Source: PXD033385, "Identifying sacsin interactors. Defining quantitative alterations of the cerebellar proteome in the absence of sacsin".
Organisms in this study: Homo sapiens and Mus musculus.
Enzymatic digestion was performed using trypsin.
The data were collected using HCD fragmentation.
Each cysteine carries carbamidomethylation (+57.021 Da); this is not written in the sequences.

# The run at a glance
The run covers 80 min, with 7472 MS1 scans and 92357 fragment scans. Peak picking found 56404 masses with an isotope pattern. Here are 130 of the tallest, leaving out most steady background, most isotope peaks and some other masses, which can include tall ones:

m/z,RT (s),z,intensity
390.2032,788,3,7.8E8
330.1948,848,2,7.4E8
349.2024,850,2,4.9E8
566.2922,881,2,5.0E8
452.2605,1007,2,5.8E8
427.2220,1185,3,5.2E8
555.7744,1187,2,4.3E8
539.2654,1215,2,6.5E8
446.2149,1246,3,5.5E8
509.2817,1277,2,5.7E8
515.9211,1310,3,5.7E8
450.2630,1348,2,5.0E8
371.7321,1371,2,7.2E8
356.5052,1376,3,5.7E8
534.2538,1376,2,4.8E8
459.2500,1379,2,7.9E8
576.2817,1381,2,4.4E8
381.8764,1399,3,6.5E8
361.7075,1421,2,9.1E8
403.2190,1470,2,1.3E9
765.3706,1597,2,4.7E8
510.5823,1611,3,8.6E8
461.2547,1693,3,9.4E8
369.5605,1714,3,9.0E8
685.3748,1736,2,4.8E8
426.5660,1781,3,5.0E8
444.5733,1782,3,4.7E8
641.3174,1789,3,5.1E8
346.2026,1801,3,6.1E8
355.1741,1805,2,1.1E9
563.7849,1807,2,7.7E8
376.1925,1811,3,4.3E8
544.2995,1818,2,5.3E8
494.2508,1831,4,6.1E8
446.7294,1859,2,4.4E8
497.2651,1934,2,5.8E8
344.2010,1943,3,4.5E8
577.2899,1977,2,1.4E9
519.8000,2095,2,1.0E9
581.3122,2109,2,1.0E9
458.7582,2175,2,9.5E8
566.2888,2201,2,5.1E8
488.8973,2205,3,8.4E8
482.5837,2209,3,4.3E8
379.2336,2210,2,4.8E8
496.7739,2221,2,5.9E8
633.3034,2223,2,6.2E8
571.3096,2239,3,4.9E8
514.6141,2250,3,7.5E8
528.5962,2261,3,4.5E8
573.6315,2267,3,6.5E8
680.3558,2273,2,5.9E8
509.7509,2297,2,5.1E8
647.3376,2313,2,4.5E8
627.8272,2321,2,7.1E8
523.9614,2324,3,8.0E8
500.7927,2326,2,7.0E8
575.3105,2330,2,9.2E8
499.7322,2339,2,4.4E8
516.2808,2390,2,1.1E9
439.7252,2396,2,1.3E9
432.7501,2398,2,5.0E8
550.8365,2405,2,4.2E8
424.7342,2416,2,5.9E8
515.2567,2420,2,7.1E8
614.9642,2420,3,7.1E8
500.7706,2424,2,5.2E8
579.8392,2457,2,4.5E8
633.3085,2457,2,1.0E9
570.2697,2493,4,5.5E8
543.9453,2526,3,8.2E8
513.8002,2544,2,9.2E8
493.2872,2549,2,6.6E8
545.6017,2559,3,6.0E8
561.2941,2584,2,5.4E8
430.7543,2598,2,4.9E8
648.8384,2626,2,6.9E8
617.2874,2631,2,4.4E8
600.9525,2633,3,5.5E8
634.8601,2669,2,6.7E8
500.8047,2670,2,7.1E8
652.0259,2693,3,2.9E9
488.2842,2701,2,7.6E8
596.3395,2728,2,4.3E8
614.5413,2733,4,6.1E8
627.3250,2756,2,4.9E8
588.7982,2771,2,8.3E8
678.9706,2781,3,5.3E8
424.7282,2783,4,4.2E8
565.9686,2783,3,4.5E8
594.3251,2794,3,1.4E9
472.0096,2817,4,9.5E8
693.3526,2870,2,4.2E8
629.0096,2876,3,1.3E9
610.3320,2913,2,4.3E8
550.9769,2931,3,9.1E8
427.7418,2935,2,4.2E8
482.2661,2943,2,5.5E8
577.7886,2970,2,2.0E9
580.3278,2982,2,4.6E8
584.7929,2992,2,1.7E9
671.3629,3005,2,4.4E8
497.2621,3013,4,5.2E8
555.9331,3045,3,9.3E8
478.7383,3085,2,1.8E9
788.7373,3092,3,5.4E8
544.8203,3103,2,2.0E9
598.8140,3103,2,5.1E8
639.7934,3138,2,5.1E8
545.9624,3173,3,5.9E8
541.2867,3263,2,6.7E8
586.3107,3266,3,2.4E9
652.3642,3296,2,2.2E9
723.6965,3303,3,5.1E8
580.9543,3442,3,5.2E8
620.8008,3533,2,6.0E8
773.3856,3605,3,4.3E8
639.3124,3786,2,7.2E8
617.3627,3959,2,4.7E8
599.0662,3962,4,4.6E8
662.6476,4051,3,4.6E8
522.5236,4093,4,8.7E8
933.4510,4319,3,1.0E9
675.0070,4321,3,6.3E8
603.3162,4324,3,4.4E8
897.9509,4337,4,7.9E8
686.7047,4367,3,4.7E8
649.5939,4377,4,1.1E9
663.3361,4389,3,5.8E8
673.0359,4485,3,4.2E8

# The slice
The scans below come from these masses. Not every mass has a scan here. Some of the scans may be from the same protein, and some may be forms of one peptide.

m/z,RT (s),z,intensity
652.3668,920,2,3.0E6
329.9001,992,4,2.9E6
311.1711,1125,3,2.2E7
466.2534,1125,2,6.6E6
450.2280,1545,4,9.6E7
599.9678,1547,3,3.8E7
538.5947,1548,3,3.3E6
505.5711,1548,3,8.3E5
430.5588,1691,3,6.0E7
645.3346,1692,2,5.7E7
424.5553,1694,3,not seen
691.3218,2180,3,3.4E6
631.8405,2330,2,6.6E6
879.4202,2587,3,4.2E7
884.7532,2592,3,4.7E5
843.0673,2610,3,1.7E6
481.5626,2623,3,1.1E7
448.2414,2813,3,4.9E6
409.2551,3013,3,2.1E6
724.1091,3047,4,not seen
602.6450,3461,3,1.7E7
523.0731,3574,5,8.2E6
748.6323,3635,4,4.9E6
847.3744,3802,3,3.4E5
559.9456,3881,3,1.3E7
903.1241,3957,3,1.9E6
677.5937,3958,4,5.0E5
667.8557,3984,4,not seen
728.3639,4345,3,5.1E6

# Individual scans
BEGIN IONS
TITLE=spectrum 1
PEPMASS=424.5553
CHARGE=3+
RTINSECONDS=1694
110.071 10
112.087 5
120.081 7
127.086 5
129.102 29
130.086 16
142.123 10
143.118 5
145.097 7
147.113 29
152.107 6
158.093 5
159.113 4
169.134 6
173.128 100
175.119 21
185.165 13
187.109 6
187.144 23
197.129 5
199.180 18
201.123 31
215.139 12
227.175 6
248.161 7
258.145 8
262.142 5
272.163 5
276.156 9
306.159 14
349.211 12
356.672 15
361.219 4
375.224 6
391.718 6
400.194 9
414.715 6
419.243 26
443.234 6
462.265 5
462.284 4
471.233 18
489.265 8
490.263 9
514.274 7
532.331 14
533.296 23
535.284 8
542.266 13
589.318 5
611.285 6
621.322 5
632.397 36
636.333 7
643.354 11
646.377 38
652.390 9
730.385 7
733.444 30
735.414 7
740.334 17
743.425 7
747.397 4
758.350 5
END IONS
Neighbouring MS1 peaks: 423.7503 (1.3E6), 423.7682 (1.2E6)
Peptide call: NREAAS(-h2o)ELLMR
Certainty: possible
Also possible: NREAASE(-h2o)LLMR (possible)
Source protein: Spectrin beta chain, non-erythrocytic 1 (Sptbn1, Q62261)
Peak assignments under the best match:
mz,ion
175.119,y1
306.159,y2
419.243,y3
532.331,y4
730.385,y6
400.194,b3
471.233,b4
542.266,b5
611.285,b6
740.334,b7
158.093,y1-NH3
643.354,y5-H2O
443.234,a4
514.274,a5
636.333,prec++
112.087,imm R-NH3

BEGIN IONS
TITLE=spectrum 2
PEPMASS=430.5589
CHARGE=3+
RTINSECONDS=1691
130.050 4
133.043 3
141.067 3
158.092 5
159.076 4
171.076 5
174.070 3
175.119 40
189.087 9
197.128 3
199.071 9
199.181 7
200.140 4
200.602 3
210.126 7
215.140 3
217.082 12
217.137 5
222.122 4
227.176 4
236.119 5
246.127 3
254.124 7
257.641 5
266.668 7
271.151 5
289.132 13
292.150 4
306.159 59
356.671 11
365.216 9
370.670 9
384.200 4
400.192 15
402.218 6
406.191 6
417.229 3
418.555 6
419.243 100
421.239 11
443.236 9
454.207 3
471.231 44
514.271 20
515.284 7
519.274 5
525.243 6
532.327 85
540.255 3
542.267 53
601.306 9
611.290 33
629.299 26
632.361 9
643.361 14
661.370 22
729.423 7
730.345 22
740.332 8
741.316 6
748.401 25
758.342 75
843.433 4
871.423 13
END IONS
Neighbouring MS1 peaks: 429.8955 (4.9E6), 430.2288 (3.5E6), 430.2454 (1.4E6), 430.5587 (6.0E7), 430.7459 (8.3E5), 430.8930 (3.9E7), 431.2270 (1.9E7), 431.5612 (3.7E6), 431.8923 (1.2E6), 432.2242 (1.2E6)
Peptide call: NREAASELLMR
Certainty: confident
Source protein: Spectrin beta chain, non-erythrocytic 1 (Sptbn1, Q62261)
Peak assignments:
mz,ion
175.119,y1
306.159,y2
419.243,y3
210.126,y3++
532.327,y4
266.668,y4++
661.370,y5
748.401,y6
271.151,b2
400.192,b3
200.602,b3++
471.231,b4
236.119,b4++
542.267,b5
629.299,b6
758.342,b7
871.423,b8
158.092,y1-NH3
289.132,y2-NH3
402.218,y3-NH3
643.361,y5-H2O
254.124,b2-NH3
454.207,b4-NH3
525.243,b5-NH3
611.290,b6-H2O
740.332,b7-H2O
741.316,b7-NH3
370.670,b7-H2O++
443.236,a4
514.271,a5
601.306,a6
730.345,a7
843.433,a8
141.067,internal-AS-H2O
159.076,internal-AS
189.087,internal-SE-CO
199.071,internal-SE-H2O
199.181,internal-LL-CO
217.082,internal-SE
227.176,internal-LL

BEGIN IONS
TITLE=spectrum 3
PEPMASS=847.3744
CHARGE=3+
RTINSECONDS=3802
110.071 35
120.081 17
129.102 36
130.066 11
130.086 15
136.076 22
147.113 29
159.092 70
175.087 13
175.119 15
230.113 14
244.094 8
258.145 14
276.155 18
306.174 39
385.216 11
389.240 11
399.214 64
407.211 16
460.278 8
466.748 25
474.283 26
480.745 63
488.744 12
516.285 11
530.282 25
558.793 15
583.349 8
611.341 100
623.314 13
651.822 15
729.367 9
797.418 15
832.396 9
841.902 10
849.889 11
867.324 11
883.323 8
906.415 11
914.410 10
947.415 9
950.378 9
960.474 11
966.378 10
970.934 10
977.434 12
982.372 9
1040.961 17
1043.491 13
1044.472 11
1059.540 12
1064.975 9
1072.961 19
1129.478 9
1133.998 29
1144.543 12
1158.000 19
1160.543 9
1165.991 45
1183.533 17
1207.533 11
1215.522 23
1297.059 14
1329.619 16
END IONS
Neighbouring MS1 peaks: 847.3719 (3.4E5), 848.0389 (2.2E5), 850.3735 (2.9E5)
Peptide call: MRDM(ox)GEM(ox)VTQGQTDAQYMFLR
Certainty: possible
Also possible: M(ox)RDMGEM(ox)VTQGQTDAQYMFLR (unlikely); M(ox)RDM(ox)GEMVTQGQTDAQYMFLR (unlikely)
Source protein: Spectrin beta chain, non-erythrocytic 1 (Sptbn1, Q62261)
Peak assignments under the best match:
mz,ion
175.119,y1
729.367,y5
1043.491,y8
1144.543,y9
1329.619,y11
883.323,b7
982.372,b8
120.081,imm F
136.076,imm Y
Likely co-fragmented peptide: RAFVHWYVGEGM(ox)EEGEFSEAREDMAALEK (4+), giving y1 147.113, y2 276.155, y3 389.240, y4 460.278, b4 474.283, b5 611.341, b6 797.418, y8 906.415, b7 960.474

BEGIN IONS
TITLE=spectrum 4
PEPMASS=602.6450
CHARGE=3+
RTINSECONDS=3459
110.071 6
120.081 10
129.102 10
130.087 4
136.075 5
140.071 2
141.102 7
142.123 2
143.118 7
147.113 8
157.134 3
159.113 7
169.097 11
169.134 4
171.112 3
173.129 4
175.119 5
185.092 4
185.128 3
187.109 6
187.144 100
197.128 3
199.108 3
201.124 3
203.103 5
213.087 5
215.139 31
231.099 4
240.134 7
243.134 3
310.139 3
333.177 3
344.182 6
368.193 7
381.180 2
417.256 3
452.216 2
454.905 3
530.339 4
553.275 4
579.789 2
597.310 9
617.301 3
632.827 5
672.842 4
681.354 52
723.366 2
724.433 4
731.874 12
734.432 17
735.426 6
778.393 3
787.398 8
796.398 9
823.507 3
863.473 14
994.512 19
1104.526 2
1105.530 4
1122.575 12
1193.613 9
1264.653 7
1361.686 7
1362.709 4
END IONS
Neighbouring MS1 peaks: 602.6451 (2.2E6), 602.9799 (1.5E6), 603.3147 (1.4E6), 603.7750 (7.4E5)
Peptide call: TLETPAAQMEGFLNRK
Certainty: confident
Source protein: Spectrin beta chain, non-erythrocytic 1 (Sptbn1, Q62261)
Peak assignments:
mz,ion
147.113,y1
417.256,y3
530.339,y4
734.432,y6
863.473,y7
994.512,y8
1122.575,y9
1193.613,y10
597.310,y10++
1264.653,y11
632.827,y11++
1361.686,y12
681.354,y12++
731.874,y13++
796.398,y14++
215.139,b2
344.182,b3
129.102,y1-H2O
130.087,y1-NH3
553.275,y9-NH3++
672.842,y12-NH3++
723.366,y13-NH3++
787.398,y14-H2O++
197.128,b2-H2O
187.144,a2
141.102,internal-PA-CO
169.097,internal-PA
171.112,internal-TP-CO
199.108,internal-TP
203.103,internal-ET-CO
213.087,internal-ET-H2O
231.099,internal-ET
240.134,internal-PAA
243.134,internal-LE
368.193,internal-PAAQ
120.081,imm F

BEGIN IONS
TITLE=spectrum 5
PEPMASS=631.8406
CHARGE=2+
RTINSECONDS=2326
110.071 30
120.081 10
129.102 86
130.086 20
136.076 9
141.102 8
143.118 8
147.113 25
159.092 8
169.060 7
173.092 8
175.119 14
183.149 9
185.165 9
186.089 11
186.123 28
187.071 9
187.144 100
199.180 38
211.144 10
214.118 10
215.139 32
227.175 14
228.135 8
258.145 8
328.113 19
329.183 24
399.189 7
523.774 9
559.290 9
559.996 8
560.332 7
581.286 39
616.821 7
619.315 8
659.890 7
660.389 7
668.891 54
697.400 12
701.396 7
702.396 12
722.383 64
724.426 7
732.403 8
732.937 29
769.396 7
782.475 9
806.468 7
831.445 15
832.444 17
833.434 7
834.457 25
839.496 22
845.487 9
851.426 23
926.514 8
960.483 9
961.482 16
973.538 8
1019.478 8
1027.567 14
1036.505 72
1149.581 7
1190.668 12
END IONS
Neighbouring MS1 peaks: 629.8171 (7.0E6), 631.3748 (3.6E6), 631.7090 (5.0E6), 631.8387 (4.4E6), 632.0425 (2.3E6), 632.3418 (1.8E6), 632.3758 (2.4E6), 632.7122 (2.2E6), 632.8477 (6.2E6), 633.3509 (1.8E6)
Peptide call: LLGQEPYLSSR
Certainty: confident
Source protein: Spectrin beta chain, non-erythrocytic 1 (Sptbn1, Q62261)
Peak assignments:
mz,ion
175.119,y1
722.383,y6
851.426,y7
1036.505,y9
1149.581,y10
227.175,b2
961.482,y8-H2O
1019.478,y9-NH3
199.180,a2
136.076,imm Y

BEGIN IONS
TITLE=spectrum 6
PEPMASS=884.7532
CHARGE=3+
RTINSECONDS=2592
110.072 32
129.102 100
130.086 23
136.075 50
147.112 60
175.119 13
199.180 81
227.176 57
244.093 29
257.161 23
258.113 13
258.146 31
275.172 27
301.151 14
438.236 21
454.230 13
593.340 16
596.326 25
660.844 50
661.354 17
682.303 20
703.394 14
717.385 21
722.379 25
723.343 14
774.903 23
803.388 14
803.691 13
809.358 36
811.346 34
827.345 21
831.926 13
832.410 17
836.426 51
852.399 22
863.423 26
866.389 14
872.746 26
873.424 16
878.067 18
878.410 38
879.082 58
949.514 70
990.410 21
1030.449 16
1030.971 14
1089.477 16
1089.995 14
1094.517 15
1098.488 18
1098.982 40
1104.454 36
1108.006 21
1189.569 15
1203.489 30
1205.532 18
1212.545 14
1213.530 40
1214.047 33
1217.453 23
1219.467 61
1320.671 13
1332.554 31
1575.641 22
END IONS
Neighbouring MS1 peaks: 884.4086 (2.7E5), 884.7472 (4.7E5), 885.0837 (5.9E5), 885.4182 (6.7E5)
Peptide call: unknown

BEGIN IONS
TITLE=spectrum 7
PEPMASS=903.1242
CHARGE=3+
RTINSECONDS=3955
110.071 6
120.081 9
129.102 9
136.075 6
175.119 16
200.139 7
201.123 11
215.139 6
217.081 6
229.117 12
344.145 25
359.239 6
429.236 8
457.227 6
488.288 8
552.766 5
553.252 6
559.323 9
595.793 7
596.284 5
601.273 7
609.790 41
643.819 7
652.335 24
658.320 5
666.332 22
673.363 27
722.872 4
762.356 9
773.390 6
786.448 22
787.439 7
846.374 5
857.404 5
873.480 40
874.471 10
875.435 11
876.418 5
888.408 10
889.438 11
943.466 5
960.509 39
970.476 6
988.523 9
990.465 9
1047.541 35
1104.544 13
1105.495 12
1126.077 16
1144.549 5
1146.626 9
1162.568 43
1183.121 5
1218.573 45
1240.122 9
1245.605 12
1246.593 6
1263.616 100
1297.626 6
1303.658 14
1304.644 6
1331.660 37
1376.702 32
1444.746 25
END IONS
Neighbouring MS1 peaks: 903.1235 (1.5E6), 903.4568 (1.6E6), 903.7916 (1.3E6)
Peptide call: IDDIFERSQNIITDSSSLNAEAIR
Certainty: confident
Source protein: Spectrin beta chain, non-erythrocytic 1 (Sptbn1, Q62261)
Peak assignments:
mz,ion
175.119,y1
359.239,y3
488.288,y4
559.323,y5
673.363,y6
786.448,y7
873.480,y8
960.509,y9
1047.541,y10
1162.568,y11
1263.616,y12
1376.702,y13
1126.077,y20++
1240.122,y22++
1297.626,y23++
229.117,b2
344.145,b3
457.227,b4
889.438,b7
1104.544,b9
552.766,b9++
1218.573,b10
609.790,b10++
1331.660,b11
666.332,b11++
1444.746,b12
722.872,b12++
773.390,b13++
1144.549,y11-H2O
1245.605,y12-H2O
1246.593,y12-NH3
601.273,b10-NH3++
201.123,a2
429.236,a4
1303.658,a11
215.139,internal-IT
217.081,internal-TD
120.081,imm F

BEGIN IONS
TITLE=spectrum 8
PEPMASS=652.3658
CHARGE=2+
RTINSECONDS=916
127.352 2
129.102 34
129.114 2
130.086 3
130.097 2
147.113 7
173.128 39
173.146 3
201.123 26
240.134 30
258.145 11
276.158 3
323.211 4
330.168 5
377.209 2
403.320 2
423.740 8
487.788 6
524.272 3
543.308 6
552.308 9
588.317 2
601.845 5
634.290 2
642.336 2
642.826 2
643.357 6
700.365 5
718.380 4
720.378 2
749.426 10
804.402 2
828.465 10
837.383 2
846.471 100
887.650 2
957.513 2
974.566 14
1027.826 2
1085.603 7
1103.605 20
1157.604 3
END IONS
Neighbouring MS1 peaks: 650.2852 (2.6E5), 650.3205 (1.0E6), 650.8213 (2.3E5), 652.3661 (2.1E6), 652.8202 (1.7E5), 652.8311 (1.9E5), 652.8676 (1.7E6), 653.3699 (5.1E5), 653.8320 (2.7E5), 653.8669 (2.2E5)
Peptide call: TVEKPPKFTEK
Certainty: confident
Source protein: Spectrin beta chain, non-erythrocytic 1 (Sptbn1, Q62261) (or a close relative)
Peak assignments:
mz,ion
147.113,y1
276.158,y2
377.209,y3
524.272,y4
749.426,y6
846.471,y7
423.740,y7++
974.566,y8
487.788,y8++
1103.605,y9
552.308,y9++
601.845,y10++
201.123,b2
330.168,b3
1157.604,b10
129.102,y1-H2O
130.086,y1-NH3
258.145,y2-H2O
828.465,y7-H2O
1085.603,y9-H2O
543.308,y9-H2O++
173.128,a2
643.357,prec-H2O++
323.211,internal-KPP
700.365,internal-PPKFTE

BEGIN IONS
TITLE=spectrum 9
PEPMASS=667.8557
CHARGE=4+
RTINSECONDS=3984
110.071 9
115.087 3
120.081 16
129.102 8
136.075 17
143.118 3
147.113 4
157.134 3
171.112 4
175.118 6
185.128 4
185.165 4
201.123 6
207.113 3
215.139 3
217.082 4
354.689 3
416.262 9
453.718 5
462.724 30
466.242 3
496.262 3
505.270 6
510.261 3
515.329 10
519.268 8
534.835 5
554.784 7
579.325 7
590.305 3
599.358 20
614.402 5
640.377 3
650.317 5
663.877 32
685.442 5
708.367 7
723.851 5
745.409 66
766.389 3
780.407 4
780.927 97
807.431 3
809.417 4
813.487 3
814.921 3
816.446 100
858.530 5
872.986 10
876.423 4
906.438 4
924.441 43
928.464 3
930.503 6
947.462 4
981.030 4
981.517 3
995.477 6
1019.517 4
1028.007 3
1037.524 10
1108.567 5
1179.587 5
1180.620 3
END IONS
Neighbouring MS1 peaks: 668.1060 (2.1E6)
Peptide call: KHEAIETDIAAYEERVQAVVAVAR
Certainty: confident
Source protein: Spectrin beta chain, non-erythrocytic 1 (Sptbn1, Q62261)
Peak assignments:
mz,ion
175.118,y1
416.262,y4
515.329,y5
614.402,y6
685.442,y7
813.487,y8
534.835,y10++
599.358,y11++
663.877,y12++
745.409,y13++
780.927,y14++
816.446,y15++
872.986,y16++
930.503,y17++
981.030,y18++
466.242,b4
579.325,b5
708.367,b6
354.689,b6++
809.417,b7
924.441,b8
462.724,b8++
1037.524,b9
519.268,b9++
1108.567,b10
554.784,b10++
1179.587,b11
590.305,b11++
928.464,b16++
1028.007,b18++
807.431,y15-H2O++
906.438,b8-H2O
453.718,b8-H2O++
1019.517,b9-H2O
510.261,b9-H2O++
143.118,internal-AV-CO
157.134,internal-AI-CO
171.112,internal-AV
185.128,internal-AI
217.082,internal-TD
110.071,imm H
136.075,imm Y

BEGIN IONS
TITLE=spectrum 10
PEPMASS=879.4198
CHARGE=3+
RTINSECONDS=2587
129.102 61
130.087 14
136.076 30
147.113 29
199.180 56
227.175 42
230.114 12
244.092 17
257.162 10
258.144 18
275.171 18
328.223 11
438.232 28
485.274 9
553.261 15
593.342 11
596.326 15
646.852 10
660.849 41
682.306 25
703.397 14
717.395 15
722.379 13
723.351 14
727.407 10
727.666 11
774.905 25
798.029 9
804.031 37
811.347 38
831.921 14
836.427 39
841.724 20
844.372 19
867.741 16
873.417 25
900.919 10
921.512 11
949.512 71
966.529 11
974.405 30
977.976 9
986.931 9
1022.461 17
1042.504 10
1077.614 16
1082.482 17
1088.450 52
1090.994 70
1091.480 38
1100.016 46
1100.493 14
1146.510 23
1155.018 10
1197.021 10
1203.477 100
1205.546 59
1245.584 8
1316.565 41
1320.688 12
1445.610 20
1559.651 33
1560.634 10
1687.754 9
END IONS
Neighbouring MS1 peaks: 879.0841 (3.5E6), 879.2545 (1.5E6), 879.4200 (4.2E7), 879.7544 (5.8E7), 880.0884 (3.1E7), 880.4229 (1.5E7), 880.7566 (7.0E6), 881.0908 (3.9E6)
Peptide call: LLTQHENIKNEIDNYEEDYQK
Certainty: confident
Source protein: Spectrin beta chain, non-erythrocytic 1 (Sptbn1, Q62261)
Peak assignments:
mz,ion
147.113,y1
275.171,y2
438.232,y3
553.261,y4
682.306,y5
811.347,y6
974.405,y7
1088.450,y8
1203.477,y9
1316.565,y10
1445.610,y11
1559.651,y12
1687.754,y13
844.372,y13++
900.919,y14++
1022.461,y16++
1090.994,y17++
1155.018,y18++
1205.546,y19++
804.031,y19+++
841.724,y20+++
227.175,b2
328.223,b3
593.342,b5
722.379,b6
836.427,b7
949.512,b8
1077.614,b9
596.326,b10++
1320.688,b11
660.849,b11++
717.395,b12++
774.905,b13++
831.921,b14++
977.976,b16++
1042.504,b17++
1100.016,b18++
1245.584,b20++
129.102,y1-H2O
130.087,y1-NH3
257.162,y2-H2O
258.144,y2-NH3
1082.482,y17-NH3++
1146.510,y18-NH3++
1197.021,y19-NH3++
199.180,a2
921.512,a8
873.417,prec-H2O+++
230.114,internal-TQ
244.092,internal-EN
485.274,internal-ENIK
136.076,imm Y

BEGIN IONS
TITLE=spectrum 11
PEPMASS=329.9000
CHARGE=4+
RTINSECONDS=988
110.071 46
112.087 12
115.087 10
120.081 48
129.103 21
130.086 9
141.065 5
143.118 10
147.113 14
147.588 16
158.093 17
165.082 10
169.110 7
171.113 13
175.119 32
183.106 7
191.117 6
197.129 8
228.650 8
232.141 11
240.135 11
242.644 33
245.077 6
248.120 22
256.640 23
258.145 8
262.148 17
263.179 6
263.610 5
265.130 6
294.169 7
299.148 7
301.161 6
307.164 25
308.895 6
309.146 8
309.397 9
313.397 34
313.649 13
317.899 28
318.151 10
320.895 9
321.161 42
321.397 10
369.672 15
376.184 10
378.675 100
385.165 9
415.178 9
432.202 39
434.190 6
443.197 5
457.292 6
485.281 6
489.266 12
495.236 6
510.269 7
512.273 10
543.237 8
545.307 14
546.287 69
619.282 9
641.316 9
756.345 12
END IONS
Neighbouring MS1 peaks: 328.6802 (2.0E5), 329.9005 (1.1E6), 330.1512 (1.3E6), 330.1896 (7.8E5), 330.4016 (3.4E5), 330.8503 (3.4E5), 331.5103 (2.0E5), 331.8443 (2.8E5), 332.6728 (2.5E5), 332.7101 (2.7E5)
Peptide call: HRAFEDEMS(-h2o)GR
Certainty: probable
Source protein: Spectrin beta chain, non-erythrocytic 1 (Sptbn1, Q62261)
Peak assignments:
mz,ion
175.119,y1
232.141,y2
301.161,y3
432.202,y4
294.169,b2
147.588,b2++
183.106,b3++
512.273,b4
256.640,b4++
641.316,b5
321.161,b5++
756.345,b6
378.675,b6++
443.197,b7++
158.093,y1-NH3
415.178,y4-NH3
369.672,b6-H2O++
434.190,b7-H2O++
245.077,internal-ED
110.071,imm H
112.087,imm R-NH3
120.081,imm F

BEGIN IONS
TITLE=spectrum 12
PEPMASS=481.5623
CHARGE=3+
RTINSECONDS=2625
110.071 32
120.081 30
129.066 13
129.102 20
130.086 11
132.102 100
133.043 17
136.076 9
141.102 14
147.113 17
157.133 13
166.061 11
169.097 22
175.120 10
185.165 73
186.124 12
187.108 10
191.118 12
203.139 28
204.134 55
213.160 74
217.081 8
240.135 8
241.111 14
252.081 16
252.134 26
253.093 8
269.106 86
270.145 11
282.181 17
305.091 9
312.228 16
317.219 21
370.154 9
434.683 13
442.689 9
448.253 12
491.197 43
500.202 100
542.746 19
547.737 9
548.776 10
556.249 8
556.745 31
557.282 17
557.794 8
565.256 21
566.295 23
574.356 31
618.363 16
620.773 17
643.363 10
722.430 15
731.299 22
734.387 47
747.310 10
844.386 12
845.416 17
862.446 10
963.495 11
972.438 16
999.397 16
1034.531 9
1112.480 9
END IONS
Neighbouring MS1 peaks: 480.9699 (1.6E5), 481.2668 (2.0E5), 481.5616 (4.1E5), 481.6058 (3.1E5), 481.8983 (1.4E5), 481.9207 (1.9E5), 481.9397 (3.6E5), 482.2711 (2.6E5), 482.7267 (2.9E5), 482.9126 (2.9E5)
Peptide call: MHTTFEHDIQAL
Certainty: confident
Source protein: Spectrin beta chain, non-erythrocytic 1 (Sptbn1, Q62261)
Peak assignments:
mz,ion
132.102,y1
203.139,y2
269.106,b2
370.154,b3
747.310,b6
442.689,b7++
999.397,b8
500.202,b8++
1112.480,b9
556.745,b9++
620.773,b10++
491.197,b8-H2O++
547.737,b9-H2O++
241.111,a2
110.071,imm H
120.081,imm F

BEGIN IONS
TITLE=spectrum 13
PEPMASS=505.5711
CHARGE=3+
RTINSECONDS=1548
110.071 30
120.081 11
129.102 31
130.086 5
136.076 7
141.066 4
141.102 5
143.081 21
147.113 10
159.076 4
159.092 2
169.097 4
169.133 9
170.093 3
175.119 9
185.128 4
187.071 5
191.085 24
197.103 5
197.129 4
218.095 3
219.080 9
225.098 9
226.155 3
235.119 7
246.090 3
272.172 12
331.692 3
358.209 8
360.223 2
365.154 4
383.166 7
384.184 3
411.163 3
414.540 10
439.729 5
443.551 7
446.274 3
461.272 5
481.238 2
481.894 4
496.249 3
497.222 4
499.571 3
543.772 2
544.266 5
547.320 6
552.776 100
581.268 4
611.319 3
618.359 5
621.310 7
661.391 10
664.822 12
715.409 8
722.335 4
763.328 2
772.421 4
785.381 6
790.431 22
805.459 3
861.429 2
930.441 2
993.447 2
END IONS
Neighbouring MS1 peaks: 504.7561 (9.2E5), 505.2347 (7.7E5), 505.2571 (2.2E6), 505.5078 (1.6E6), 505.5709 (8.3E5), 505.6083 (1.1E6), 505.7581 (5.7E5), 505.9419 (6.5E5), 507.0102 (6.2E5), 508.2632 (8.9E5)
Peptide call: ADSHPESERISMR
Certainty: confident
Source protein: Spectrin beta chain, non-erythrocytic 1 (Sptbn1, Q62261)
Peak assignments:
mz,ion
175.119,y1
331.692,y5++
439.729,y7++
552.776,y9++
621.310,y10++
414.540,y10+++
664.822,y11++
443.551,y11+++
722.335,y12++
481.894,y12+++
187.071,b2
411.163,b4
861.429,y7-NH3
543.772,y9-H2O++
544.266,y9-NH3++
159.076,a2
383.166,a4
499.571,prec-H2O+++
110.071,imm H

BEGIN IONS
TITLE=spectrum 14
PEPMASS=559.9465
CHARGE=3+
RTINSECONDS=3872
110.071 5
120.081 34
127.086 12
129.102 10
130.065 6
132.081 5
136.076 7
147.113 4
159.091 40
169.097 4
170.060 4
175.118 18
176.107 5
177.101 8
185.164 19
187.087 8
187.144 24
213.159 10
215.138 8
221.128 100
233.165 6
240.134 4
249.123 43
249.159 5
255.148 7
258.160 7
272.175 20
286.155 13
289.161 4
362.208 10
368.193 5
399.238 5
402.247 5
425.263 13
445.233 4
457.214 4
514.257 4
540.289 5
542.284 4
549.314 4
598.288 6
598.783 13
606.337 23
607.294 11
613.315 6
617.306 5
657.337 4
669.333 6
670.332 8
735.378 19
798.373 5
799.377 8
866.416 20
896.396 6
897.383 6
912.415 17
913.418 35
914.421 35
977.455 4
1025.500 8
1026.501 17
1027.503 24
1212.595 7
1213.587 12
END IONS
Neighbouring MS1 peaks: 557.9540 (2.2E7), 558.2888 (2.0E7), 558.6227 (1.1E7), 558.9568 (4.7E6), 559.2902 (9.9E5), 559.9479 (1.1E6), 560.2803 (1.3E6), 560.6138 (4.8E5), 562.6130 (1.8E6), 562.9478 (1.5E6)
Against scan 4, the neutral mass is about 128.10 Da lighter. Recurring here: scan 4's b2. Moved by the same mass: scan 4's y3 to 289.161 (y2 here), y4 to 402.247 (y3 here), y6 to 606.337 (y5 here), y7 to 735.378 (y6 here), y8 to 866.416 (y7 here).
Peptide call: TLETPAAQMEGFLNR
Certainty: confident
Source protein: Spectrin beta chain, non-erythrocytic 1 (Sptbn1, Q62261)
Peak assignments:
mz,ion
175.118,y1
289.161,y2
402.247,y3
549.314,y4
606.337,y5
735.378,y6
368.193,y6++
866.416,y7
617.306,y11++
215.138,b2
445.233,b4
542.284,b5
613.315,b6
977.455,y8-NH3
187.144,a2
240.134,internal-PAA
120.081,imm F

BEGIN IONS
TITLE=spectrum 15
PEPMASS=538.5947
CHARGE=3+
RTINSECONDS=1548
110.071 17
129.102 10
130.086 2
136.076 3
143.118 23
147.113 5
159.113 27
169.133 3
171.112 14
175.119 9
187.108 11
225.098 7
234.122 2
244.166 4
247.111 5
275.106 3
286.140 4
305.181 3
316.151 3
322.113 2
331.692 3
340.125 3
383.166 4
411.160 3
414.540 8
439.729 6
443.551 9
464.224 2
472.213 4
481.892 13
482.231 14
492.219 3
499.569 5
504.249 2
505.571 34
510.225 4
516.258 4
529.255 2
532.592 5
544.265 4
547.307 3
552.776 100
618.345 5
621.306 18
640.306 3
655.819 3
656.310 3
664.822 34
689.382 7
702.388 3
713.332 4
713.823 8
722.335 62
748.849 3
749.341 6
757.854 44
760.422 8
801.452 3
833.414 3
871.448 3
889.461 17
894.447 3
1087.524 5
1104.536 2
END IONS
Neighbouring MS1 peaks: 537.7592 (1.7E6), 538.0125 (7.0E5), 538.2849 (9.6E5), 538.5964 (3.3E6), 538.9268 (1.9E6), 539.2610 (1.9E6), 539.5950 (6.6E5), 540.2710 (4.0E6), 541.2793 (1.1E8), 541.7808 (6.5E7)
Relative to scan 13, this peptide measures about 99.07 Da heavier. Shared peaks include scan 13's y5++, y7++, y9++, y10++, y11++, y11+++, y12++ and y12+++. Moved by the same mass: that scan's b2 to 286.140 (b3 here), b4 to 510.225 (b5 here).
Peptide call: VADSHPESERISMR
Certainty: confident
Source protein: Spectrin beta chain, non-erythrocytic 1 (Sptbn1, Q62261)
Peak assignments:
mz,ion
175.119,y1
331.692,y5++
439.729,y7++
504.249,y8++
1104.536,y9
552.776,y9++
621.306,y10++
664.822,y11++
443.551,y11+++
722.335,y12++
481.892,y12+++
757.854,y13++
505.571,y13+++
171.112,b2
286.140,b3
510.225,b5
1087.524,y9-NH3
544.265,y9-NH3++
655.819,y11-H2O++
656.310,y11-NH3++
713.332,y12-H2O++
713.823,y12-NH3++
748.849,y13-H2O++
749.341,y13-NH3++
492.219,b5-H2O
143.118,a2
482.231,a5
532.592,prec-H2O+++
225.098,internal-SH
322.113,internal-DSH-H2O
340.125,internal-DSH
411.160,internal-ADSH
110.071,imm H

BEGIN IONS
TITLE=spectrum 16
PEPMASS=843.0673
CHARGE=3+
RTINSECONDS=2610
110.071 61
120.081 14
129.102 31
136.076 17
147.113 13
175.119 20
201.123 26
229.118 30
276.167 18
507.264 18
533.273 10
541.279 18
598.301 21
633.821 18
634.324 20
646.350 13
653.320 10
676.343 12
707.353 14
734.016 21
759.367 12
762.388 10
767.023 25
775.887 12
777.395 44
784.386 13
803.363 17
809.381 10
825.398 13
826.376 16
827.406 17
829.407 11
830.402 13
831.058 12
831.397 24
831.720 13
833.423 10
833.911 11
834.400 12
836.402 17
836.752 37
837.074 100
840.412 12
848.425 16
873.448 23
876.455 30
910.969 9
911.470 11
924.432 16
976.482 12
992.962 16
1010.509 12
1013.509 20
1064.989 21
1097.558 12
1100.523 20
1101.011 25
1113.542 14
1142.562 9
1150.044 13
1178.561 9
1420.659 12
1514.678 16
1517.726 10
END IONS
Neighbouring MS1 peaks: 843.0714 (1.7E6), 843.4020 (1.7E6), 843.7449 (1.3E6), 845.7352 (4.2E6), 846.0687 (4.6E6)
Peptide call: EVVAGSHELGQDYEHVTMLQER
Certainty: confident
Source protein: Spectrin beta chain, non-erythrocytic 1 (Sptbn1, Q62261)
Peak assignments:
mz,ion
175.119,y1
676.343,y5
777.395,y6
876.455,y7
1013.509,y8
507.264,y8++
1142.562,y9
653.320,y10++
1420.659,y11
803.363,y13++
924.432,y15++
992.962,y16++
1064.989,y18++
1100.523,y19++
1150.044,y20++
229.118,b2
809.381,b8
1514.678,b14
826.376,b15++
201.123,a2
837.074,prec-H2O+++
110.071,imm H
136.076,imm Y

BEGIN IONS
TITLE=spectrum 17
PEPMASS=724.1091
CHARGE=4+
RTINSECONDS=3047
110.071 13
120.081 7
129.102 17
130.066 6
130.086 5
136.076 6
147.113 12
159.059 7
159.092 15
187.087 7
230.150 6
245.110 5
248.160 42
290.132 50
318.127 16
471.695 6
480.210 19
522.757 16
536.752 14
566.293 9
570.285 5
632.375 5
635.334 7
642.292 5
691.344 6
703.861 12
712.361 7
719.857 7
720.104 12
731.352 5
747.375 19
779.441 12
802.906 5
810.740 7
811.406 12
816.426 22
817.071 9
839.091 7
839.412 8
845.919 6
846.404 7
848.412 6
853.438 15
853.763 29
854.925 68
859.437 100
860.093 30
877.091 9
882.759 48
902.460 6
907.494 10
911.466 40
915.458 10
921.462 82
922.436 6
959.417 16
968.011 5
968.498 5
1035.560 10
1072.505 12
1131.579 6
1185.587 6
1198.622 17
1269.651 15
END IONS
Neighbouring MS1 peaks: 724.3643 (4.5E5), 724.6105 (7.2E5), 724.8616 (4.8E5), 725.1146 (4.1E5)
Peptide call: MWENRQNLLSQSHAYQQFLRDTK
Certainty: confident
Source protein: Spectrin beta chain, non-erythrocytic 1 (Sptbn1, Q62261)
Peak assignments:
mz,ion
147.113,y1
248.160,y2
632.375,y5
779.441,y6
907.494,y7
1035.560,y8
1198.622,y9
1269.651,y10
635.334,y10++
703.861,y11++
747.375,y12++
811.406,y13++
854.925,y14++
570.285,y14+++
911.466,y15++
968.011,y16++
816.426,y20+++
859.437,y21+++
921.462,y22+++
318.127,b2
959.417,b7
480.210,b7++
1072.505,b8
536.752,b8++
1185.587,b9
848.412,b14++
882.759,b21+++
129.102,y1-H2O
130.086,y1-NH3
230.150,y2-H2O
845.919,y14-H2O++
846.404,y14-NH3++
902.460,y15-H2O++
471.695,b7-NH3++
290.132,a2
719.857,prec-NH3++++
110.071,imm H
120.081,imm F
136.076,imm Y
159.092,imm W
720.104,prec-NH3++++ isotope

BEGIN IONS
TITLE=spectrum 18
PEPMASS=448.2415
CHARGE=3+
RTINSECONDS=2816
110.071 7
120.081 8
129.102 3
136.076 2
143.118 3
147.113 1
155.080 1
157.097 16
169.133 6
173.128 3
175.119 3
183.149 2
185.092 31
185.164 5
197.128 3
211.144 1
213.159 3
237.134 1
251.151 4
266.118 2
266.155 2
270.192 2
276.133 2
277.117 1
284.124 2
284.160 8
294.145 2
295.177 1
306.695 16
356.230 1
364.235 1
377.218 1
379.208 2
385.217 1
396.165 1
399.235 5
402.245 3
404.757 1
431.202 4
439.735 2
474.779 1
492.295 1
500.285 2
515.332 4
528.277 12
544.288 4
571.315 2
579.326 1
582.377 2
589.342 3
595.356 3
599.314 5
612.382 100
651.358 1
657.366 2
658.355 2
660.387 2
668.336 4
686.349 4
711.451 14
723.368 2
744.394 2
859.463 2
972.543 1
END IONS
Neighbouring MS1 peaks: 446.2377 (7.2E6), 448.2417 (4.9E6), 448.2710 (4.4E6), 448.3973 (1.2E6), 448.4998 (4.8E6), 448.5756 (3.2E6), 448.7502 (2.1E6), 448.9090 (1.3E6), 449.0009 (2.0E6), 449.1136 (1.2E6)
Peptide call: RLEEASLLHQF
Certainty: confident
Source protein: Spectrin beta chain, non-erythrocytic 1 (Sptbn1, Q62261)
Peak assignments:
mz,ion
294.145,y2
431.202,y3
544.288,y4
657.366,y5
270.192,b2
399.235,b3
528.277,b4
599.314,b5
686.349,b6
276.133,y2-H2O
277.117,y2-NH3
668.336,b6-H2O
500.285,a4
658.355,a6
110.071,imm H
120.081,imm F

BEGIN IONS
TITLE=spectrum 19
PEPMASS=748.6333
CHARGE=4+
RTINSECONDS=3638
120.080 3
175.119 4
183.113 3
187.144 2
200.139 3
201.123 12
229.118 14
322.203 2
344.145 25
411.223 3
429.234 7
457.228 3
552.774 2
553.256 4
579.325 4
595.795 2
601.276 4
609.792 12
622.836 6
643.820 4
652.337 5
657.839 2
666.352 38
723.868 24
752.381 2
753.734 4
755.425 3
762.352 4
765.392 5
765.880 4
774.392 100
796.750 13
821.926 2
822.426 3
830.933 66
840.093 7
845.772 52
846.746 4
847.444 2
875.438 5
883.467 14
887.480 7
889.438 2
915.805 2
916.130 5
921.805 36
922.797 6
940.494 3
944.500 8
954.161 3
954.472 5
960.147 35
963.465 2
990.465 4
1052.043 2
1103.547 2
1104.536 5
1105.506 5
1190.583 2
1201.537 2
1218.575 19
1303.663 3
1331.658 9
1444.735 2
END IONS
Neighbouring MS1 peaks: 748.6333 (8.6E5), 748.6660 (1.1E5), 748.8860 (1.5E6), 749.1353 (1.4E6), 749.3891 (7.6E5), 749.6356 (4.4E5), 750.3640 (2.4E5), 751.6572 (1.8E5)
Against scan 7, this peptide measures about 284.15 Da heavier. Recurring here: scan 7's b7, b9, b9++, b10, b10++, b11, b12 and y1.
Peptide call: IDDIFERSQNIITDSSSLNAEAIRQR
Certainty: confident
Source protein: Spectrin beta chain, non-erythrocytic 1 (Sptbn1, Q62261)
Peak assignments:
mz,ion
175.119,y1
322.203,y5++
579.325,y10++
622.836,y11++
666.352,y12++
723.868,y13++
774.392,y14++
830.933,y15++
887.480,y16++
944.500,y17++
1052.043,y19++
753.734,y20+++
796.750,y21+++
845.772,y22+++
883.467,y23+++
921.805,y24+++
960.147,y25+++
229.118,b2
344.145,b3
457.228,b4
889.438,b7
1104.536,b9
552.774,b9++
1218.575,b10
609.792,b10++
1331.658,b11
1444.735,b12
755.425,y6-NH3
940.494,y8-NH3
657.839,y12-NH3++
765.392,y14-H2O++
765.880,y14-NH3++
821.926,y15-H2O++
822.426,y15-NH3++
1201.537,b10-NH3
601.276,b10-NH3++
201.123,a2
429.234,a4
1190.583,a10
1303.663,a11
120.080,imm F

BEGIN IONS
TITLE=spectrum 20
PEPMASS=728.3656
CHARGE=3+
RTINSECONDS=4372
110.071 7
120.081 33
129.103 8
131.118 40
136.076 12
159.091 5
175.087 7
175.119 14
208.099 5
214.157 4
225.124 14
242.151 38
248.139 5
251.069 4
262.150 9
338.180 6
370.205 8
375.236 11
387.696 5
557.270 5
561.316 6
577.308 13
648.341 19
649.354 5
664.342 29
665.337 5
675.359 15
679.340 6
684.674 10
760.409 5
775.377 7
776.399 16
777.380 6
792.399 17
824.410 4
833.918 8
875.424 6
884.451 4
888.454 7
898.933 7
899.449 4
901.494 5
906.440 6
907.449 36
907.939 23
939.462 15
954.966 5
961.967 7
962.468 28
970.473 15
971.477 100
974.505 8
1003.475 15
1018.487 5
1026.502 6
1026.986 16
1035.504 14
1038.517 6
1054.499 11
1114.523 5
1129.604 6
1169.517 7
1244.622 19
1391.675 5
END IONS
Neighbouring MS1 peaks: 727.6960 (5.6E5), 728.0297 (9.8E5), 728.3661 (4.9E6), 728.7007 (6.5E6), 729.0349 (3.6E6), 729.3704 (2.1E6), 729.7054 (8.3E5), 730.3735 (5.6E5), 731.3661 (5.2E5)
Peptide call: LQQFLRDLDDFQSW(ox)LSR
Certainty: likely
Source protein: Spectrin beta chain, non-erythrocytic 1 (Sptbn1, Q62261), if the peptide is right
Peak assignments:
mz,ion
175.119,y1
262.150,y2
375.236,y3
577.308,y4
664.342,y5
792.399,y6
939.462,y7
1054.499,y8
1169.517,y9
777.380,y12++
833.918,y13++
907.449,y14++
971.477,y15++
1035.504,y16++
242.151,b2
370.205,b3
901.494,b7
1129.604,b9
1244.622,b10
1391.675,b11
775.377,y6-NH3
387.696,y6-H2O++
898.933,y14-NH3++
962.468,y15-H2O++
1026.502,y16-H2O++
1026.986,y16-NH3++
225.124,b2-NH3
884.451,b7-NH3
214.157,a2
120.081,imm F
159.091,imm W

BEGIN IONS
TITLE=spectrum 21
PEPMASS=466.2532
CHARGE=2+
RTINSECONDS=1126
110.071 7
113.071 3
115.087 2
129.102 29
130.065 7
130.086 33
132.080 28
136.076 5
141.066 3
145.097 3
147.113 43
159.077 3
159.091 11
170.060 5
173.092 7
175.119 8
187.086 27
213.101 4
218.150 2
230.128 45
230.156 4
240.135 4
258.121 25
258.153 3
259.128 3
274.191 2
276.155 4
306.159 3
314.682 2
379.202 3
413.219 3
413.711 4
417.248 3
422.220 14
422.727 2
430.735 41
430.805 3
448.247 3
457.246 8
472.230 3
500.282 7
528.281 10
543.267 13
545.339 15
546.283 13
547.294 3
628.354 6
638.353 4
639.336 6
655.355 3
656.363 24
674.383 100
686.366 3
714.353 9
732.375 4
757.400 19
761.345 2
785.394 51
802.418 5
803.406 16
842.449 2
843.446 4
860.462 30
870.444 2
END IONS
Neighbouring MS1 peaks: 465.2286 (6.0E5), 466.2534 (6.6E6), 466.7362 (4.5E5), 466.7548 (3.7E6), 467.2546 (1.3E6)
Peptide call: AWERLEK
Certainty: confident
Source protein: Spectrin beta chain, non-erythrocytic 1 (Sptbn1, Q62261) (or a close relative)
Peak assignments:
mz,ion
147.113,y1
276.155,y2
545.339,y4
674.383,y5
860.462,y6
430.735,y6++
258.121,b2
543.267,b4
785.394,b6
129.102,y1-H2O
130.086,y1-NH3
259.128,y2-NH3
842.449,y6-H2O
422.220,y6-NH3++
230.128,a2
757.400,a6
457.246,prec-H2O++
472.230,internal-WER
528.281,internal-ERLE
159.091,imm W

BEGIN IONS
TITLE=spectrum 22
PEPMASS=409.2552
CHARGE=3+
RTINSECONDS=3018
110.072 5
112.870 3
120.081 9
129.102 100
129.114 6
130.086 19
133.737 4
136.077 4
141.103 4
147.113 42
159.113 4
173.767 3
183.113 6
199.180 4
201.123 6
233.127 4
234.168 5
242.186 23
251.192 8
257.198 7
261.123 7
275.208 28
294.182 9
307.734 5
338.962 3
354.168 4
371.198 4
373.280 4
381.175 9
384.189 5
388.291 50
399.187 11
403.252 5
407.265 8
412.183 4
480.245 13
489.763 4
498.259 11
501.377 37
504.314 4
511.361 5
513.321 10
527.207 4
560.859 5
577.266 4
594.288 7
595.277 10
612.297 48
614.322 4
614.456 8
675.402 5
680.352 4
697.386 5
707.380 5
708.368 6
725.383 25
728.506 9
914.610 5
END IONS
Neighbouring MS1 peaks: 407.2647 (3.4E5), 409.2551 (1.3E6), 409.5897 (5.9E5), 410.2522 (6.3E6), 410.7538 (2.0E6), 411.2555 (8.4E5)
Peptide call: DLT(-h2o)SVNILLKK
Certainty: possible
Also possible: D(-h2o)LTSVNILLKK (unlikely); DLTS(-h2o)VNILLKK (unlikely)
Source protein: Spectrin beta chain, non-erythrocytic 1 (Sptbn1, Q62261) (or a close relative)
Peak assignments under the best match:
mz,ion
147.113,y1
275.208,y2
388.291,y3
501.377,y4
251.192,y4++
614.456,y5
307.734,y5++
728.506,y6
914.610,y8
399.187,b4
498.259,b5
612.297,b6
725.383,b7
129.102,y1-H2O
130.086,y1-NH3
257.198,y2-H2O
381.175,b4-H2O
480.245,b5-H2O
594.288,b6-H2O
595.277,b6-NH3
707.380,b7-H2O
708.368,b7-NH3
201.123,a2
697.386,a7
403.252,prec-H2O+++
242.186,internal-LK
384.189,internal-T(-h2o)SVN

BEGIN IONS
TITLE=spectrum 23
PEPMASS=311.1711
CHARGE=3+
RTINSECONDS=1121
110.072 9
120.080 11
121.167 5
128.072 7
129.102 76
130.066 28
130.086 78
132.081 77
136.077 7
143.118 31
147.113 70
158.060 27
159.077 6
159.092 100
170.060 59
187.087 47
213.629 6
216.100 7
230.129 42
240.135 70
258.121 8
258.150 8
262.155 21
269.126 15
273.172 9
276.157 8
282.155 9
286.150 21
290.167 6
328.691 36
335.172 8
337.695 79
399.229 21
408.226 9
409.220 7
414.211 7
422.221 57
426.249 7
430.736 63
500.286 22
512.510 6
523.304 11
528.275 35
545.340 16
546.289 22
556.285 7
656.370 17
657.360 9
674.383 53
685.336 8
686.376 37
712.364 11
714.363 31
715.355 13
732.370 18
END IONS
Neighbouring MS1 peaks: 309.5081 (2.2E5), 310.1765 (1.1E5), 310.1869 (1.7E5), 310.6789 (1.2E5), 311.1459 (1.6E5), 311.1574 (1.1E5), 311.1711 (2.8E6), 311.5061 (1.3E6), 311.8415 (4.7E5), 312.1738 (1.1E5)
The same neutral mass as scan 21, in a different charge state and at about the same time. Shared peaks include scan 21's b2, y1, y2, y4, y5 and y6++.
Peptide call: AWERLEK
Certainty: confident
Source protein: Spectrin beta chain, non-erythrocytic 1 (Sptbn1, Q62261) (or a close relative)
Peak assignments:
mz,ion
147.113,y1
276.157,y2
545.340,y4
273.172,y4++
674.383,y5
337.695,y5++
430.736,y6++
258.121,b2
129.102,y1-H2O
130.086,y1-NH3
130.066,y2-NH3++
656.370,y5-H2O
657.360,y5-NH3
328.691,y5-H2O++
422.221,y6-NH3++
230.129,a2
286.150,internal-ER
528.275,internal-ERLE
159.092,imm W

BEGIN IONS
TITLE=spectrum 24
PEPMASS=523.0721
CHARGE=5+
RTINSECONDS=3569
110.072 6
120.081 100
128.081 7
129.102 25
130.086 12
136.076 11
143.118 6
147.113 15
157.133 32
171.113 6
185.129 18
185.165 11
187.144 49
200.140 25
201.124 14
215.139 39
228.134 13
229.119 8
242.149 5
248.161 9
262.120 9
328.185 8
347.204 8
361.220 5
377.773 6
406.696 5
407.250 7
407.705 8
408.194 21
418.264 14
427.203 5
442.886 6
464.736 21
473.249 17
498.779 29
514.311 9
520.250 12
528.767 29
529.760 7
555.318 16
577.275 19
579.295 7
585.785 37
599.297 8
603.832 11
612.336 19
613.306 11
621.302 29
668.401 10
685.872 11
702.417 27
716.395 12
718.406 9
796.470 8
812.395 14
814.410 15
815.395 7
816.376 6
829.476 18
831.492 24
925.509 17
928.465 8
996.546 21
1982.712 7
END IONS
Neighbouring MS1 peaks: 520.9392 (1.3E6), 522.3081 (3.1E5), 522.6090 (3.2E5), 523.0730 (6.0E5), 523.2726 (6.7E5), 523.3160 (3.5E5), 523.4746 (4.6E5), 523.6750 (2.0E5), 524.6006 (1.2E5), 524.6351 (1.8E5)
Peptide call: KSNAHYNLQNAFNLAEQHLGLTK
Certainty: confident
Source protein: Spectrin beta chain, non-erythrocytic 1 (Sptbn1, Q62261)
Peak assignments:
mz,ion
147.113,y1
248.161,y2
418.264,y4
668.401,y6
796.470,y7
925.509,y8
996.546,y9
498.779,y9++
555.318,y10++
612.336,y11++
685.872,y12++
408.194,b7++
928.465,b8
464.736,b8++
528.767,b9++
585.785,b10++
621.302,b11++
129.102,y1-H2O
130.086,y1-NH3
201.124,y4-NH3++
603.832,y11-NH3++
520.250,b9-NH3++
577.275,b10-NH3++
143.118,internal-LG-CO
157.133,internal-LA-CO
171.113,internal-LG
185.129,internal-LA
187.144,internal-LT-CO
200.140,internal-NL-CO
215.139,internal-LT
228.134,internal-NL
242.149,internal-LQ
262.120,internal-FN
110.072,imm H
120.081,imm F
136.076,imm Y

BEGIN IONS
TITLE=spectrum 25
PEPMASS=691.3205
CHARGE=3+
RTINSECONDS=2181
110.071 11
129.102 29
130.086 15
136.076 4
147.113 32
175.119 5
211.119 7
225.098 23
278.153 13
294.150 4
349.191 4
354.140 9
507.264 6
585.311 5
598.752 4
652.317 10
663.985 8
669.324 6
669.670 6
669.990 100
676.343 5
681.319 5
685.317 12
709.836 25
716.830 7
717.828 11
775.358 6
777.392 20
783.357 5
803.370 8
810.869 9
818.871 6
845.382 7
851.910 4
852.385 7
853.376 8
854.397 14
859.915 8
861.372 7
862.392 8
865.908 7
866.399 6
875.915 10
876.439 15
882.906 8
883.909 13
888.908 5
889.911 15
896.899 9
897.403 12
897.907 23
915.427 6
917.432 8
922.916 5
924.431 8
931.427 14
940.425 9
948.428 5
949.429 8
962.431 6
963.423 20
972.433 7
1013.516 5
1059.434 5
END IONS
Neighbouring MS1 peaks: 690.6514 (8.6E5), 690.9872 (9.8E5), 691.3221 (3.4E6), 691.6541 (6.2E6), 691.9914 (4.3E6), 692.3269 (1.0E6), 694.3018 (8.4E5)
Relative to scan 16, this peptide measures about 455.24 Da lighter. Recurring here: that scan's y1, y5, y6, y8, y8++, y13++ and y15++. Shifted by that mass, divided by the ion's charge: that scan's b8 to 354.140 (b3 here), b14 to 1059.434 (b9 here), b15++ to 598.752 (b10++ here).
Peptide call: SHELGQDYEHVTMLQER
Certainty: confident
Source protein: Spectrin beta chain, non-erythrocytic 1 (Sptbn1, Q62261)
Peak assignments:
mz,ion
175.119,y1
676.343,y5
777.392,y6
1013.516,y8
507.264,y8++
803.370,y13++
859.915,y14++
924.431,y15++
225.098,b2
354.140,b3
1059.434,b9
598.752,b10++
949.429,b16++
915.427,y15-H2O++
940.425,b16-H2O++
685.317,prec-H2O+++
110.071,imm H
136.076,imm Y

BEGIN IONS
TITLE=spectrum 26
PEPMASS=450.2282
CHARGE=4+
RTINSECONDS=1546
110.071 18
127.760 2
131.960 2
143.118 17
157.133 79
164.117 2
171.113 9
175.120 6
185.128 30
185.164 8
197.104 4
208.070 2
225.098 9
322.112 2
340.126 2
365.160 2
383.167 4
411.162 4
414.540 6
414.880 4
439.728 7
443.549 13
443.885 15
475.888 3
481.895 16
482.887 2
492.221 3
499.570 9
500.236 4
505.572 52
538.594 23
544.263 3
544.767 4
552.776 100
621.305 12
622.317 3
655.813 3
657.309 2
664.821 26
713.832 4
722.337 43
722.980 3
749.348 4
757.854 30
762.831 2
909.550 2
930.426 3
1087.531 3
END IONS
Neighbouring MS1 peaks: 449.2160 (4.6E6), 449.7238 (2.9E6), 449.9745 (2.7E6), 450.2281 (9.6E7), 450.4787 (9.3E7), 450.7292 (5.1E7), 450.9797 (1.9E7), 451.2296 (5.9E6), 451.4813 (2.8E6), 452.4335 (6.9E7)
Relative to scan 15, the neutral mass is about 184.12 Da heavier. Shared peaks include that scan's y9++, y10++, y11++, y11+++, y12++, y12+++, y13++ and y13+++.
Peptide call: ALVADSHPESERISMR
Certainty: confident
Source protein: Spectrin beta chain, non-erythrocytic 1 (Sptbn1, Q62261)
Peak assignments:
mz,ion
175.120,y1
439.728,y7++
552.776,y9++
621.305,y10++
414.540,y10+++
664.821,y11++
443.549,y11+++
722.337,y12++
481.895,y12+++
757.854,y13++
505.572,y13+++
538.594,y14+++
185.128,b2
544.263,y9-NH3++
655.813,y11-H2O++
157.133,a2
143.118,internal-VA-CO
171.113,internal-VA
197.104,internal-SH-CO
225.098,internal-SH
322.112,internal-DSH-H2O
340.126,internal-DSH
411.162,internal-ADSH
110.071,imm H
443.885,y11+++ isotope
544.767,y9-NH3++ isotope

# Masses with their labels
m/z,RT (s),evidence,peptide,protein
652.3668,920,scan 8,TVEKPPKFTEK,Sptbn1 (or a close relative)
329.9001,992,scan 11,HRAFEDEMS(-h2o)GR,Sptbn1
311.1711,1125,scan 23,AWERLEK,Sptbn1 (or a close relative)
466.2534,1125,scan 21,AWERLEK,Sptbn1 (or a close relative)
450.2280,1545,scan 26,ALVADSHPESERISMR,Sptbn1
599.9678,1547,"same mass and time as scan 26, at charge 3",ALVADSHPESERISMR,Sptbn1
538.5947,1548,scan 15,VADSHPESERISMR,Sptbn1
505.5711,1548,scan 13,ADSHPESERISMR,Sptbn1
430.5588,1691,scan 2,NREAASELLMR,Sptbn1
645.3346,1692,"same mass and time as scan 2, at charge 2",NREAASELLMR,Sptbn1
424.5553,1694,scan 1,NREAAS(-h2o)ELLMR (site uncertain),Sptbn1
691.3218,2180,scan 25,SHELGQDYEHVTMLQER,Sptbn1
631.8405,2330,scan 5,LLGQEPYLSSR,Sptbn1
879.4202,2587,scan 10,LLTQHENIKNEIDNYEEDYQK,Sptbn1
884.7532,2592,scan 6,unlabelled,-
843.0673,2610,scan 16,EVVAGSHELGQDYEHVTMLQER,Sptbn1
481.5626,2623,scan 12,MHTTFEHDIQAL,Sptbn1
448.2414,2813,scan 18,RLEEASLLHQF,Sptbn1
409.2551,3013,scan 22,DLT(-h2o)SVNILLKK (site uncertain),Sptbn1 (or a close relative)
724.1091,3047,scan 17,MWENRQNLLSQSHAYQQFLRDTK,Sptbn1
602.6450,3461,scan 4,TLETPAAQMEGFLNRK,Sptbn1
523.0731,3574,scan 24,KSNAHYNLQNAFNLAEQHLGLTK,Sptbn1
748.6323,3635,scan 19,IDDIFERSQNIITDSSSLNAEAIRQR,Sptbn1
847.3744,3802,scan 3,MRDM(ox)GEM(ox)VTQGQTDAQYMFLR (site uncertain),Sptbn1
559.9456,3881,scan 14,TLETPAAQMEGFLNR,Sptbn1
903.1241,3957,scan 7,IDDIFERSQNIITDSSSLNAEAIR,Sptbn1
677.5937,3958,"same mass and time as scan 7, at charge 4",IDDIFERSQNIITDSSSLNAEAIR,Sptbn1
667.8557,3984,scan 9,KHEAIETDIAAYEERVQAVVAVAR,Sptbn1
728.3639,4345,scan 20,LQQFLRDLDDFQSW(ox)LSR (uncertain),"Sptbn1, if the peptide is right"

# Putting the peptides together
- Scans 1, 2, 3, 4, 5, 7, 8, 9, 10, 11, 12, 13, 14, 15, 16, 17, 18, 19, 21, 22, 23, 24, 25 and 26: 22 peptides of Spectrin beta chain, non-erythrocytic 1 (Sptbn1, Q62261). These scans cover residues 227-249, 349-359, 395-401, 463-486, 680-690, 739-749, 1100-1141, 1157-1179, 1260-1270, 1411-1421, 1541-1566, 1657-1672, 1718-1739, 1845-1856, 2033-2043 and 2191-2206 of its 2363 residues. 3 of the peptides could also come from a close relative. Scan 20 may belong here too.